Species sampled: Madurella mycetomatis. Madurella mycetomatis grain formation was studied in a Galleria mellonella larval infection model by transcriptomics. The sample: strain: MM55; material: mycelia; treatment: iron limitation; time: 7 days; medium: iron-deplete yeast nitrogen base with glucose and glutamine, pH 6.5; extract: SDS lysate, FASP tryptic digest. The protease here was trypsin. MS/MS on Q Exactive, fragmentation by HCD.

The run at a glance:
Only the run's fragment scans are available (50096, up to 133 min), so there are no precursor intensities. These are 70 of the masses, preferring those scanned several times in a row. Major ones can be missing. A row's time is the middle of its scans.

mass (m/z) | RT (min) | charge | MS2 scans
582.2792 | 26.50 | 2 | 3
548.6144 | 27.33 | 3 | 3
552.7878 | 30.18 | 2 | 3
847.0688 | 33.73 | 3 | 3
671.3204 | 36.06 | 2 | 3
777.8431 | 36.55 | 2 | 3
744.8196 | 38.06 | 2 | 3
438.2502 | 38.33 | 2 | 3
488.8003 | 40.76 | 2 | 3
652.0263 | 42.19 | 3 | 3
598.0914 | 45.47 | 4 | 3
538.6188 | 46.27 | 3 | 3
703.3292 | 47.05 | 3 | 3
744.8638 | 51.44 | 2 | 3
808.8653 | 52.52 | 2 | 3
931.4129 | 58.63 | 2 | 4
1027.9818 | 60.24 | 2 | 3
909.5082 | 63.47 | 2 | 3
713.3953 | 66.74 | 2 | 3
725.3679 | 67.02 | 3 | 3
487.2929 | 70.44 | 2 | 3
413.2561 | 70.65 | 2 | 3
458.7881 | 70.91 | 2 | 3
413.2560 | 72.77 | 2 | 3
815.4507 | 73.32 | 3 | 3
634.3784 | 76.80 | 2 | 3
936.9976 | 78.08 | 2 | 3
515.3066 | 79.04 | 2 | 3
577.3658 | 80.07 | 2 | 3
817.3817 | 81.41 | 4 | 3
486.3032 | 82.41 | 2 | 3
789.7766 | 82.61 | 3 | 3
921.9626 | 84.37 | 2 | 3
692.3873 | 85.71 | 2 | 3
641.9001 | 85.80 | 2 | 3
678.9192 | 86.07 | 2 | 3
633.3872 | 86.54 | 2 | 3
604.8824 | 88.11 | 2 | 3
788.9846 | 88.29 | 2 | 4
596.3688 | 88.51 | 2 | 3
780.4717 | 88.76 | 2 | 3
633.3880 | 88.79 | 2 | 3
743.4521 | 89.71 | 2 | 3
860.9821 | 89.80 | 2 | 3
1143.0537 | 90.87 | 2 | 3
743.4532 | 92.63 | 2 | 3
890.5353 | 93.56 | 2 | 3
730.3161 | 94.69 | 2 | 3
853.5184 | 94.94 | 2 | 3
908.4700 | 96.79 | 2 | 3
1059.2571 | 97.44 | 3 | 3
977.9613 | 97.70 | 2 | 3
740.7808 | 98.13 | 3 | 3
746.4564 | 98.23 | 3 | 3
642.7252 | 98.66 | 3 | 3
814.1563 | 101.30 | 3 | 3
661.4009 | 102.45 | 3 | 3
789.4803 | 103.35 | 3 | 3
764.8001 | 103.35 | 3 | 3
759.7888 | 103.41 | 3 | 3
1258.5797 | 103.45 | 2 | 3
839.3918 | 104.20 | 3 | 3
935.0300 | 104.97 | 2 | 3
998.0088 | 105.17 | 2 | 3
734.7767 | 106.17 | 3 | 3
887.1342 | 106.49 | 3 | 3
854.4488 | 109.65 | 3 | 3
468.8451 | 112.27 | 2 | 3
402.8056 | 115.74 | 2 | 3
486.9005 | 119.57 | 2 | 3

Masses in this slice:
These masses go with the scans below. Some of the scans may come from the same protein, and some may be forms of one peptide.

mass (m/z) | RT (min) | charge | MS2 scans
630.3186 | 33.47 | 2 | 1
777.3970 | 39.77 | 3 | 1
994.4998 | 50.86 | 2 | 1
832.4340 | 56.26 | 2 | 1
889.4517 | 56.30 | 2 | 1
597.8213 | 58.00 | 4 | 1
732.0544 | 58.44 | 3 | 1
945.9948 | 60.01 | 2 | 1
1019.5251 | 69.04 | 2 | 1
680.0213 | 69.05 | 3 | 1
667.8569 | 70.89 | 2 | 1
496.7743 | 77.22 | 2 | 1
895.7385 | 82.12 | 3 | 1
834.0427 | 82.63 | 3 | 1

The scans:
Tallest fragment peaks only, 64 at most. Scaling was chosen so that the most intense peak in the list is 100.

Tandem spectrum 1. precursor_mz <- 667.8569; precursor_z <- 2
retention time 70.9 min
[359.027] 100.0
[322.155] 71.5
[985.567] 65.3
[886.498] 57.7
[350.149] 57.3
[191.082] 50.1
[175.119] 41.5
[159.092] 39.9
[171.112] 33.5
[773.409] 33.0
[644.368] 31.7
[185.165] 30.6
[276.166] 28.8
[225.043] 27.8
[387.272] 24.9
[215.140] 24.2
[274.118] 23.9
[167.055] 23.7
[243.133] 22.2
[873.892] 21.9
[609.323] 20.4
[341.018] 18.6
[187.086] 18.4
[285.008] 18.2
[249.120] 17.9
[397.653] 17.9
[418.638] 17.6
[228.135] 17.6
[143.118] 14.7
Interpretation: YWVLEAADIVR
Reliability: 99%
Other possibilities: none
Labelled peaks:
159.092,W immonium
175.119,y1+
215.140,internal LE-CO
243.133,internal LE
322.155,a2+
350.149,b2+
387.272,y3+
644.368,y6+
773.409,y7+
886.498,y8+
985.567,y9+

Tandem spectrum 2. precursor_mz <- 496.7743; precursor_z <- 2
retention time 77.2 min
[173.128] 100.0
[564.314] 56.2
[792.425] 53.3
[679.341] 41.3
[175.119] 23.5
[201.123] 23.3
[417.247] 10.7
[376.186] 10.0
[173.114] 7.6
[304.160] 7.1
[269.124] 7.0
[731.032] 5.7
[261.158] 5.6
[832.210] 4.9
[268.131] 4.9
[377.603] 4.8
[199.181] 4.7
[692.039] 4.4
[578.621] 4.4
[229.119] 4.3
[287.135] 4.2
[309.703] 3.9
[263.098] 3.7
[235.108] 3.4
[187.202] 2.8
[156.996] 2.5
Interpretation: SLLDFLER
Reliability: 99%
Other possibilities: none
Labelled peaks:
173.128,a2+
175.119,y1+
201.123,b2+
229.119,internal LD
261.158,internal FL
287.135,y2-NH3+
304.160,y2+
376.186,internal LDF
417.247,y3+
564.314,y4+
679.341,y5+
792.425,y6+

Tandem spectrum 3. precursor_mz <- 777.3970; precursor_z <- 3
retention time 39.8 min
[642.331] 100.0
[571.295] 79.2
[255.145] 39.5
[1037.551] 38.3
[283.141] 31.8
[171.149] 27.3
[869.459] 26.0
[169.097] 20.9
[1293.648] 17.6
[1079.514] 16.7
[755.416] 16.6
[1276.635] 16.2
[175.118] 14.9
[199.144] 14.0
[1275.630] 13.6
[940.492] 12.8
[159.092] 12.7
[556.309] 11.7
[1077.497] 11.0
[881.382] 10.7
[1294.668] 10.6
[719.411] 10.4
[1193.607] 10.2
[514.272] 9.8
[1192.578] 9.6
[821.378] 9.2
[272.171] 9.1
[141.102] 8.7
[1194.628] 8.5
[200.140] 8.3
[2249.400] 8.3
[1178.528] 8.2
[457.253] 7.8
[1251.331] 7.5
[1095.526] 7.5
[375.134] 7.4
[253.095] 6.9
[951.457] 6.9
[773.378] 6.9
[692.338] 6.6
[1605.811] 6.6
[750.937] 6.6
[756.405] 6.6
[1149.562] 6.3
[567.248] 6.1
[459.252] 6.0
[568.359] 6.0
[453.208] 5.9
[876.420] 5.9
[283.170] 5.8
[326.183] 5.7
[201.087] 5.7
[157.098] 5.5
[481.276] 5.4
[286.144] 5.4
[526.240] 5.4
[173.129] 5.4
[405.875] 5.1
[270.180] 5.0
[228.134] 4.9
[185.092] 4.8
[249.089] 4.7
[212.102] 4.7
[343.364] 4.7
Interpretation: VVAENNLSHDLTPANIAGGGGAPR
Reliability: 99%
Other possibilities: none
Labelled peaks:
141.102,internal PA-CO
169.097,internal PA
171.149,a2+
175.118,y1+
199.144,b2+
200.140,internal NL-CO
201.087,internal AE
228.134,internal NL
253.095,internal HD
255.145,y2-NH3+
270.180,b3+
272.171,y2+
283.141,internal PAN
326.183,y3-NH3+
453.208,internal LSHD
457.253,y5+
514.272,y6+
571.295,y7+
642.331,y8+
755.416,y9+
869.459,y10+
940.492,y11+
1037.551,y12+
1079.514,b10+
1192.578,b11+
1275.630,b12-H2O+
1276.635,b12-NH3+
1293.648,b12+

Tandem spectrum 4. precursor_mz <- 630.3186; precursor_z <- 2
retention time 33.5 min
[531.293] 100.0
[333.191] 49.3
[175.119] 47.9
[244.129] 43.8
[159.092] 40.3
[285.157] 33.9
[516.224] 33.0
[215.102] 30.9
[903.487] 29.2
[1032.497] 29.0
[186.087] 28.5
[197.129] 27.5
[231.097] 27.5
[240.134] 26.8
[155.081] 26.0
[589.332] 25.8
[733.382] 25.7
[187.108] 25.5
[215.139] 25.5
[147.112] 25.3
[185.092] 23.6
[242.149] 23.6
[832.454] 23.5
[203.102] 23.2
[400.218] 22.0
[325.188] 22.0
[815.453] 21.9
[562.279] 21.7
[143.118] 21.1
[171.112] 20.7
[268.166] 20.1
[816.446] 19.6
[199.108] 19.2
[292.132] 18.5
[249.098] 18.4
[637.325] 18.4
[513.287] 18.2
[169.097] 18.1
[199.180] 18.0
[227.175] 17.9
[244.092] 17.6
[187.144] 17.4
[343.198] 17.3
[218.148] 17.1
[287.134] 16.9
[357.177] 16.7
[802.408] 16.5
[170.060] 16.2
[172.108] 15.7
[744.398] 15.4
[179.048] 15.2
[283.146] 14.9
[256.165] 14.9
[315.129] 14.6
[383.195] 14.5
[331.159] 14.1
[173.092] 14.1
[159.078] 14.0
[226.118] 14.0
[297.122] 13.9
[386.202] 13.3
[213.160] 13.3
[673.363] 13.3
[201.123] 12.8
Interpretation: VDTEANVPTWK
Reliability: 60%
Other possibilities: other (confidence 40%)
Labelled peaks:
147.112,y1+
159.092,W immonium
187.108,a2+
215.102,b2+
285.157,internal ANV
315.129,internal EAN
333.191,y2+
513.287,y4-H2O+
516.224,b5+
531.293,y4+
744.398,y6+
815.453,y7+

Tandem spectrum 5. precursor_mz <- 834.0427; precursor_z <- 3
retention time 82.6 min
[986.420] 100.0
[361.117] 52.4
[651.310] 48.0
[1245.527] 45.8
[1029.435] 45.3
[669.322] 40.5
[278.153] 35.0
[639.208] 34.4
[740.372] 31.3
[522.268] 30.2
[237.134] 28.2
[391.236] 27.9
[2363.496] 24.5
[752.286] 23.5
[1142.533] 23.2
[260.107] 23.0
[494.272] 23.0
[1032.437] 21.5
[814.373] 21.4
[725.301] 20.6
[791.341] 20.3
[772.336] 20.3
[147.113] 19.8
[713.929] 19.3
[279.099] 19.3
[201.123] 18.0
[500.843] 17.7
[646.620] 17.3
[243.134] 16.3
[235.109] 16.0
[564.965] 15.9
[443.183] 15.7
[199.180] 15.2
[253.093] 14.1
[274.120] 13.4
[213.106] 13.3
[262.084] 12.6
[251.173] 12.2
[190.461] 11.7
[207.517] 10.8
Interpretation: no reliable match

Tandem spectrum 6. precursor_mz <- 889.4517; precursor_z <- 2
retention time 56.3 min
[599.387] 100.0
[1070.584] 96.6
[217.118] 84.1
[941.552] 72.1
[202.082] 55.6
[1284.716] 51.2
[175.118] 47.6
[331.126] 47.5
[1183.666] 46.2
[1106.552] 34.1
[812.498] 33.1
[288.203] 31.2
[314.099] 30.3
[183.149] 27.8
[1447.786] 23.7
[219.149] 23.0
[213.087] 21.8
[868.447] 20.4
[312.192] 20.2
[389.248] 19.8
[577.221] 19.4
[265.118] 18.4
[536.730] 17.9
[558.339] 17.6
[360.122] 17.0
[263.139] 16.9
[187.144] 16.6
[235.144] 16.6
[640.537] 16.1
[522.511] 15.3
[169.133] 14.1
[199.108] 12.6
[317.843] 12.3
Interpretation: NSEYTIEENVPITLR
Reliability: 99%
Other possibilities: none
Labelled peaks:
175.118,y1+
202.082,b2+
265.118,internal YT
288.203,y2+
312.192,internal PIT
314.099,b3-NH3+
331.126,b3+
389.248,y3+
577.221,b5-H2O+
599.387,y5+
812.498,y7+
1070.584,y9+
1183.666,y10+
1284.716,y11+
1447.786,y12+

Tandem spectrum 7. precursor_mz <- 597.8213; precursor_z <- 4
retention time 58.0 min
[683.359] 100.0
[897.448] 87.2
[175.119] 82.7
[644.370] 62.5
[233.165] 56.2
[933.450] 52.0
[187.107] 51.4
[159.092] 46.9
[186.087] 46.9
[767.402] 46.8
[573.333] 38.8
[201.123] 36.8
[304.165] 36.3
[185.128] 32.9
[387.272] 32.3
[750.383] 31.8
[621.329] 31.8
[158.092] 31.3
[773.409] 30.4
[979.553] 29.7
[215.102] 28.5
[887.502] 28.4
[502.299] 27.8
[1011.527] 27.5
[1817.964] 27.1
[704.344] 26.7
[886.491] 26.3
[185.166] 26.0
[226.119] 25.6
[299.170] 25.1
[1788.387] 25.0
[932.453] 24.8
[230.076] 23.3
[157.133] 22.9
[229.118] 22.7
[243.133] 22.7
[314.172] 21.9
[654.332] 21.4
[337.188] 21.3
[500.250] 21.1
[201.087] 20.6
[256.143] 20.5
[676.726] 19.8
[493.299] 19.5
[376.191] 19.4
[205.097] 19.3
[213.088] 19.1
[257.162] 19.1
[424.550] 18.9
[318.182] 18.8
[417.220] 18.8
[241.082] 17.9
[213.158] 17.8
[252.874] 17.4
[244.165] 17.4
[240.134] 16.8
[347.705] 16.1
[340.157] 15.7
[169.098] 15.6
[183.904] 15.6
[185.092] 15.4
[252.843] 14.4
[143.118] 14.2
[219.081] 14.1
Interpretation: IAEEGKAPEKYWVLEAADIVR with an M+1 precursor
Reliability: 90%
Other possibilities: none
Labelled peaks:
157.133,a2+
158.092,y1-NH3+
159.092,W immonium
175.119,y1+
185.128,b2+
257.162,y2-NH3+
314.172,b3+
387.272,y3+
502.299,y4+
573.333,y5+
644.370,y6+
704.344,internal PEKYW
773.409,y7+
886.491,y8+
887.502,y8+ iso1

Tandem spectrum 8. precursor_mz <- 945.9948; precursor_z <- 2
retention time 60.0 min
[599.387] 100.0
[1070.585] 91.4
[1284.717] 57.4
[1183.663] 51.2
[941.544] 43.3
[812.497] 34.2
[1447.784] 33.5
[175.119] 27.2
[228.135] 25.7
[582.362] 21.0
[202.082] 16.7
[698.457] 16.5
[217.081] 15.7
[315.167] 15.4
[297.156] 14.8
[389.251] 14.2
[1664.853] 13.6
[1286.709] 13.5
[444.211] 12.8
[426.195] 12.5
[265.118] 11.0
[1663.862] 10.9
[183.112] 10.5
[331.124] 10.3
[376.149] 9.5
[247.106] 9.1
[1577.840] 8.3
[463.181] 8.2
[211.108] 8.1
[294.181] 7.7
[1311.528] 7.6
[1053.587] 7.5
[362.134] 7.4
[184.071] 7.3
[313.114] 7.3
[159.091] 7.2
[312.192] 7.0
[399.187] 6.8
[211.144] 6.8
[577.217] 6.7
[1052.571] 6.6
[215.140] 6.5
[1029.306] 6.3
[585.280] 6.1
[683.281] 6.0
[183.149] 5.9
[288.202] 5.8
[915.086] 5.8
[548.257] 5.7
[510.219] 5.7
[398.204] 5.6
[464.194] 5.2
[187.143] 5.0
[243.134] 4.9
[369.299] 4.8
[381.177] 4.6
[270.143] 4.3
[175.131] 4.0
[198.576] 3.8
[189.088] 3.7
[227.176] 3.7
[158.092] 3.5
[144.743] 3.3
Relative to scan 6, this peptide measures about 113.09 Da heavier. Recurring here: scan 6's y2+, y3+, y5+, y7+, y9+, y10+, y11+ and y12+. Shifted by that mass: scan 6's b2+ to 315.167 (b3+ here), b3+ to 444.211 (b4+ here).
Interpretation: LNSEYTIEENVPITLR
Reliability: 99%
Other possibilities: none
Labelled peaks:
158.092,y1-NH3+
175.119,y1+
183.149,internal PI-CO
184.071,internal NS-H2O
187.143,internal TI-CO
189.088,internal SE-CO
202.082,internal NS
211.108,b2-NH3+
211.144,internal PI
215.140,internal TI
217.081,internal SE
228.135,b2+
243.134,internal IE
247.106,internal YT-H2O
265.118,internal YT
288.202,y2+
294.181,internal PIT-H2O
297.156,b3-H2O+
312.192,internal PIT
313.114,internal NSE-H2O
315.167,b3+
331.124,internal NSE
389.251,y3+
426.195,b4-H2O+
444.211,b4+
582.362,y5-NH3+
599.387,y5+
698.457,y6+
812.497,y7+
941.544,y8+
1052.571,y9-H2O+
1070.585,y9+
1183.663,y10+
1284.717,y11+
1447.784,y12+
1663.862,y14+
1664.853,y14+ iso1

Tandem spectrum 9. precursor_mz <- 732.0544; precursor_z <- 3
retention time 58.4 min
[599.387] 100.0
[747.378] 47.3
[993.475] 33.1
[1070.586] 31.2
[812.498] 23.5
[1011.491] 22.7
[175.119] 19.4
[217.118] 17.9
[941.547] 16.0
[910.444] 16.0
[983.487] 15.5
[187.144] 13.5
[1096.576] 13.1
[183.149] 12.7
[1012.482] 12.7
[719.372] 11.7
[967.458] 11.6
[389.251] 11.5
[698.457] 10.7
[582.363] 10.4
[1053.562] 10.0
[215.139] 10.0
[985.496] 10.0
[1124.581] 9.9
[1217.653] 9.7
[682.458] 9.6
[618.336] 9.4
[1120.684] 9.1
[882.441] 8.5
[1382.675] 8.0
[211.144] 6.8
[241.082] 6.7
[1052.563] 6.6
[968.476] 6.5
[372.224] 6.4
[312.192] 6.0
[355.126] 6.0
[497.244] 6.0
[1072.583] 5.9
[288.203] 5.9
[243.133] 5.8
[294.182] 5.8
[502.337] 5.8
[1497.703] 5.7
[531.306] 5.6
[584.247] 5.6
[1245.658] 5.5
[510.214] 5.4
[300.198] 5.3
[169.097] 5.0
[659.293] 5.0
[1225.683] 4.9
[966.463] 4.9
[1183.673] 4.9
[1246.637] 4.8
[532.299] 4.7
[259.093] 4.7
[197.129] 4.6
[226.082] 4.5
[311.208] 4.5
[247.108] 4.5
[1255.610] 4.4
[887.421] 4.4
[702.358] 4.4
Relative to scan 8, this peptide measures about 303.17 Da heavier. Shared peaks include scan 8's y2+, y3+, y5+, y6+, y7+, y8+, y9+ and y10+. Shifted by that mass: that scan's b2+ to 531.306 (b4+ here), b3+ to 618.336 (b5+ here), b4+ to 747.378 (b6+ here).
Interpretation: RFLNSEYTIEENVPITLR
Reliability: 99%
Other possibilities: none
Labelled peaks:
175.119,y1+
183.149,internal PI-CO
187.144,internal TI-CO
197.129,internal VP
211.144,internal PI
215.139,internal TI
241.082,internal EE-H2O
243.133,internal IE
259.093,internal EE
288.203,y2+
294.182,internal PIT-H2O
300.198,y5++
312.192,internal PIT
372.224,y3-NH3+
389.251,y3+
497.244,b8-H2O++
502.337,y4+
531.306,b4+
582.363,y5-NH3+
599.387,y5+
618.336,b5+
698.457,y6+
747.378,b6+
812.498,y7+
910.444,b7+
941.547,y8+
993.475,b8-H2O+
1011.491,b8+
1052.563,y9-H2O+
1053.562,y9-NH3+
1070.586,y9+
1096.576,a9+
1124.581,b9+
1183.673,y10+
1382.675,b11+

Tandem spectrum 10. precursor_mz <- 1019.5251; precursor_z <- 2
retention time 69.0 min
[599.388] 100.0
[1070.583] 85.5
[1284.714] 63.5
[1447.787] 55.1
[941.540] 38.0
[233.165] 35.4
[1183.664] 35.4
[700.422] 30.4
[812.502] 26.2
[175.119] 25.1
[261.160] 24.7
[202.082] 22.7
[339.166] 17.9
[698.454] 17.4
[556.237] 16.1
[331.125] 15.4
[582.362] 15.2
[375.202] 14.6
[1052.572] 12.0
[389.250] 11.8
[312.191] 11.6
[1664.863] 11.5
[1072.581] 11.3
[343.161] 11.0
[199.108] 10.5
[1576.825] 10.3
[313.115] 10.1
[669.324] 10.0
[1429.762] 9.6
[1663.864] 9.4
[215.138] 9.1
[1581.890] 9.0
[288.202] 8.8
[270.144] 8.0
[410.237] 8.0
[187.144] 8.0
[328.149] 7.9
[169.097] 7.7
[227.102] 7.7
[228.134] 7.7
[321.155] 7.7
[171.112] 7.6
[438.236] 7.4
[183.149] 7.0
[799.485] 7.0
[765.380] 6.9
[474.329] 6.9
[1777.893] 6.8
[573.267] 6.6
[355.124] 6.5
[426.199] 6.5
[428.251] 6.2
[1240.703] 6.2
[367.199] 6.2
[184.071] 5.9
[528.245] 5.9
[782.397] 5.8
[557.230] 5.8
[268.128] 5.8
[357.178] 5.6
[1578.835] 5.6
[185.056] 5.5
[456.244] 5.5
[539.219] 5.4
Compared with scan 8, the neutral mass is about 147.06 Da heavier. The peaks in common include scan 8's y6+, y7+, y8+, y9+, y10+, y11+, y12+ and y14+. Moved by the same mass: that scan's b2+ to 375.202 (b3+ here).
Interpretation: FLNSEYTIEENVPITLR
Reliability: 99%
Other possibilities: none
Labelled peaks:
175.119,y1+
184.071,internal NS-H2O
187.144,internal TI-CO
202.082,internal NS
215.138,internal TI
228.134,internal LN
233.165,a2+
261.160,b2+
288.202,y2+
312.191,internal PIT
313.115,internal NSE-H2O
331.125,internal NSE
343.161,internal ENV
375.202,b3+
389.250,y3+
573.267,b5-H2O+
582.362,y5-NH3+
599.388,y5+
698.454,y6+
812.502,y7+
941.540,y8+
1052.572,y9-H2O+
1070.583,y9+
1183.664,y10+
1284.714,y11+
1429.762,y12-H2O+
1447.787,y12+
1576.825,y13+
1663.864,y14+
1664.863,y14+ iso1
1777.893,y15+

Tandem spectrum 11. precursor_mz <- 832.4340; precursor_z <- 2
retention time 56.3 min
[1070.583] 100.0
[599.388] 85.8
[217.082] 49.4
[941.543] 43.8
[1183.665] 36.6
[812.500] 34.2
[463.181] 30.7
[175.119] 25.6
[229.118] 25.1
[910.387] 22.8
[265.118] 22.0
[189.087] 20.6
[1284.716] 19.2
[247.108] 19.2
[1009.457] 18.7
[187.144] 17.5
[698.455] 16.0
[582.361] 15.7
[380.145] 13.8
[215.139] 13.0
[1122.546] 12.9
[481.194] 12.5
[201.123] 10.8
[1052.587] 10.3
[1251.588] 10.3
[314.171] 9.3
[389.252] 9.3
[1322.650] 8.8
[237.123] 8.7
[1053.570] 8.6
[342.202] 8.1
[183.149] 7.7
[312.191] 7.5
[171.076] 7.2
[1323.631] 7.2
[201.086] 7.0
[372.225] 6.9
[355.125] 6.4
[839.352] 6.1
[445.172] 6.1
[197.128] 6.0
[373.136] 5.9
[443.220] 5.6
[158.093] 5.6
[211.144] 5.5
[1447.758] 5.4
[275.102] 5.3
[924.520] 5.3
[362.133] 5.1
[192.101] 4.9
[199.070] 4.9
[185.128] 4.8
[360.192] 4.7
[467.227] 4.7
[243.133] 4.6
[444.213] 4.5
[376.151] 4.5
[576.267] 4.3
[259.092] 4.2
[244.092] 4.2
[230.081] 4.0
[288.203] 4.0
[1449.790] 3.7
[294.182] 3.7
Compared with scan 6, this peptide measures about 114.04 Da lighter. Recurring here: scan 6's y1+, y2+, y3+, y5+, y7+, y9+, y10+ and y11+.
Interpretation: SEYTIEENVPITLR
Reliability: 99%
Other possibilities: none
Labelled peaks:
158.093,y1-NH3+
175.119,y1+
183.149,internal PI-CO
187.144,internal TI-CO
189.087,a2+
197.128,internal VP
199.070,b2-H2O+
211.144,internal PI
215.139,internal TI
217.082,b2+
237.123,internal YT-CO
243.133,internal IE
244.092,internal EN
247.108,internal YT-H2O
259.092,internal EE
265.118,internal YT
288.203,y2+
294.182,internal PIT-H2O
312.191,internal PIT
355.125,internal EEN-H2O
362.133,b3-H2O+
372.225,y3-NH3+
373.136,internal EEN
380.145,b3+
389.252,y3+
463.181,b4-H2O+
481.194,b4+
576.267,b5-H2O+
582.361,y5-NH3+
599.388,y5+
698.455,y6+
812.500,y7+
924.520,y8-NH3+
941.543,y8+
1070.583,y9+
1183.665,y10+
1284.716,y11+

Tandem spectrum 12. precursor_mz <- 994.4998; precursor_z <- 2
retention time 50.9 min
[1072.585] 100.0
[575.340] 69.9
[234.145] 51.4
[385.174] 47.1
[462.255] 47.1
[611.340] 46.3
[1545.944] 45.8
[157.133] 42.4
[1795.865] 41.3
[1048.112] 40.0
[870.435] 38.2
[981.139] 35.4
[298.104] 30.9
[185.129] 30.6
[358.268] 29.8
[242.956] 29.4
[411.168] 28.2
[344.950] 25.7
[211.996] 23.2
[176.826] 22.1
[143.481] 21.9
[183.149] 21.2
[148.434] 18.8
Interpretation: ALDGNTDGATPSEALIEVSK
Reliability: 90%
Other possibilities: none
Labelled peaks:
157.133,a2+
185.129,b2+
234.145,y2+
385.174,internal PSEA
462.255,y4+
575.340,y5+
611.340,internal PSEALI
1072.585,y10+

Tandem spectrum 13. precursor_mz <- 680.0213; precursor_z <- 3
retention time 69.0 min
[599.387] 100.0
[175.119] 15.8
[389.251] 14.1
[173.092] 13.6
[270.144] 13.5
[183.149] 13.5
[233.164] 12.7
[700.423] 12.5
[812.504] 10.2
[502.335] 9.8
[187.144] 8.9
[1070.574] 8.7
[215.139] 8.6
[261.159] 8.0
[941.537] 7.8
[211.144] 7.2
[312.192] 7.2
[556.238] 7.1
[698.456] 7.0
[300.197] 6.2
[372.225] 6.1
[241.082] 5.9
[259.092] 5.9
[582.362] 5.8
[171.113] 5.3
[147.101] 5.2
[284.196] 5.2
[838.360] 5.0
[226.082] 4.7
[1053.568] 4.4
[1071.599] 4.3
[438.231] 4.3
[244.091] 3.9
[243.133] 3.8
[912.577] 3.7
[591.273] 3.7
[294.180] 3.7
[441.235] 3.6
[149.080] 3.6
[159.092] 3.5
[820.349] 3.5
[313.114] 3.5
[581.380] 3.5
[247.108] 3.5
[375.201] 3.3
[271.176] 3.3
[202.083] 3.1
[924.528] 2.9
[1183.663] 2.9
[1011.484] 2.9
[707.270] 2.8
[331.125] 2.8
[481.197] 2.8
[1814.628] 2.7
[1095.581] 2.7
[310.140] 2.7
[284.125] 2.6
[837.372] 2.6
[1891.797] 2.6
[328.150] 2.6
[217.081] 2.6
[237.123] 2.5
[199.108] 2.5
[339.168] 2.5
Same neutral mass as scan 10, at another charge and at about the same time. Shared peaks include that scan's y1+, y3+, y5+, y6+, y7+, y8+, y9+ and y10+.
Interpretation: FLNSEYTIEENVPITLR
Reliability: 99%
Other possibilities: none
Labelled peaks:
175.119,y1+
183.149,internal PI-CO
187.144,internal TI-CO
202.083,internal NS
211.144,internal PI
215.139,internal TI
217.081,internal SE
226.082,internal EN-H2O
233.164,a2+
241.082,internal EE-H2O
243.133,internal IE
244.091,internal EN
259.092,internal EE
261.159,b2+
271.176,y2-NH3+
294.180,internal PIT-H2O
300.197,y5++
312.192,internal PIT
313.114,internal NSE-H2O
331.125,internal NSE
372.225,y3-NH3+
375.201,b3+
389.251,y3+
502.335,y4+
581.380,y5-H2O+
582.362,y5-NH3+
591.273,b5+
599.387,y5+
698.456,y6+
812.504,y7+
837.372,b7-H2O+
838.360,b7-NH3+
924.528,y8-NH3+
941.537,y8+
1053.568,y9-NH3+
1070.574,y9+
1183.663,y10+

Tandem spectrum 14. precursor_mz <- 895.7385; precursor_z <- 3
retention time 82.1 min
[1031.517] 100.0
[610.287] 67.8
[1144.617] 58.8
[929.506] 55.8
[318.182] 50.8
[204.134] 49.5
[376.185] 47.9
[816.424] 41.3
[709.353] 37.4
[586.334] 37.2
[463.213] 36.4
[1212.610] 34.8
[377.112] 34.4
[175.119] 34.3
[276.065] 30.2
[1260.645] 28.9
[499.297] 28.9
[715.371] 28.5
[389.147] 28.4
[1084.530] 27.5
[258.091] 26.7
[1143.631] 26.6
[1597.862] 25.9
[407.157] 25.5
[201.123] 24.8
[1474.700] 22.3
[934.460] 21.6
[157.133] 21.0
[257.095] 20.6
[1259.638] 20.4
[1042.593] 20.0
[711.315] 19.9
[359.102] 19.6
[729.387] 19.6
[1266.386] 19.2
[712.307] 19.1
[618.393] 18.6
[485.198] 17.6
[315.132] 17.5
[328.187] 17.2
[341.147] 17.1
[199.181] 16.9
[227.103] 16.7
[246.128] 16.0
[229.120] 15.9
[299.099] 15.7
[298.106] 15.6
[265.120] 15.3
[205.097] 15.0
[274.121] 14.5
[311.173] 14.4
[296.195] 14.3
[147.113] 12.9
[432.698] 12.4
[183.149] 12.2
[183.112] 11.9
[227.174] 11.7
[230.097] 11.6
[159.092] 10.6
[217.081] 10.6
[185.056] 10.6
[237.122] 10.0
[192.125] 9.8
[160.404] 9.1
Interpretation: LC[Carbamidomethyl]DTYENDSIFDKFEVVFSGDGK
Reliability: 99%
Other possibilities: none
Labelled peaks:
147.113,y1+
204.134,y2+
246.128,a2+
274.121,b2+
328.187,internal EVV
359.102,internal C[Carbamidomethyl]DT-H2O
376.185,y4+
377.112,internal C[Carbamidomethyl]DT
389.147,b3+
407.157,internal YEN
463.213,y5+
610.287,y6+
709.353,y7+
1084.530,y10+
1212.610,y11+
1474.700,y13+

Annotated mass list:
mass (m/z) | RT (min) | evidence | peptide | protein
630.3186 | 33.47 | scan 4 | VDTEANVPTWK (uncertain) | Protein phosphatase PP2A regulatory subunit B (A0A175WDX1), if the peptide is right
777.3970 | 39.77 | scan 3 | VVAENNLSHDLTPANIAGGGGAPR | Protein phosphatase PP2A regulatory subunit B (A0A175WDX1)
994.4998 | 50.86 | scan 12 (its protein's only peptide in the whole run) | ALDGNTDGATPSEALIEVSK | THOC5 family protein (A0A175WF65) (rests on one peptide)
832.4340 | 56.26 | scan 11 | SEYTIEENVPITLR | Uncharacterized protein (A0A175W3X6)
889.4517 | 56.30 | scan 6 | NSEYTIEENVPITLR | Uncharacterized protein (A0A175W3X6)
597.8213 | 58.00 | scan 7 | IAEEGKAPEKYWVLEAADIVR with an M+1 precursor | Protein FMP52, mitochondrial (A0A175W0S2)
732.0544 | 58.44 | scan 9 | RFLNSEYTIEENVPITLR | Uncharacterized protein (A0A175W3X6)
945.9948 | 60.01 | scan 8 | LNSEYTIEENVPITLR | Uncharacterized protein (A0A175W3X6)
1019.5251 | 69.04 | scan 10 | FLNSEYTIEENVPITLR | Uncharacterized protein (A0A175W3X6)
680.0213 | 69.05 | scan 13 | FLNSEYTIEENVPITLR | Uncharacterized protein (A0A175W3X6)
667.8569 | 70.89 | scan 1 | YWVLEAADIVR | Protein FMP52, mitochondrial (A0A175W0S2)
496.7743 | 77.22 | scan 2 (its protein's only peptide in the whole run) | SLLDFLER | mRNA export factor MEX67 (A0A175W9X1) (rests on one peptide)
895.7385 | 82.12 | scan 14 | LC[Carbamidomethyl]DTYENDSIFDKFEVVFSGDGK | Protein phosphatase PP2A regulatory subunit B (A0A175WDX1)
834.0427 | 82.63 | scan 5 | unlabelled | -

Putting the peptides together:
- Scans 1 and 7: 2 peptides of Protein FMP52, mitochondrial (MMYC01_206412, A0A175W0S2). These scans cover residues 205-225 of its 233 residues.
- Scans 3 and 14: 2 peptides of Protein phosphatase PP2A regulatory subunit B (MMYC01_201025, A0A175WDX1). These scans cover residues 127-150 and 344-366 of its 480 residues. Scan 4 may belong here too.
- Scans 6, 8, 9, 10, 11 and 13: 5 peptides of Uncharacterized protein (MMYC01_204277, A0A175W3X6). These scans cover residues 20-37 of its 172 residues.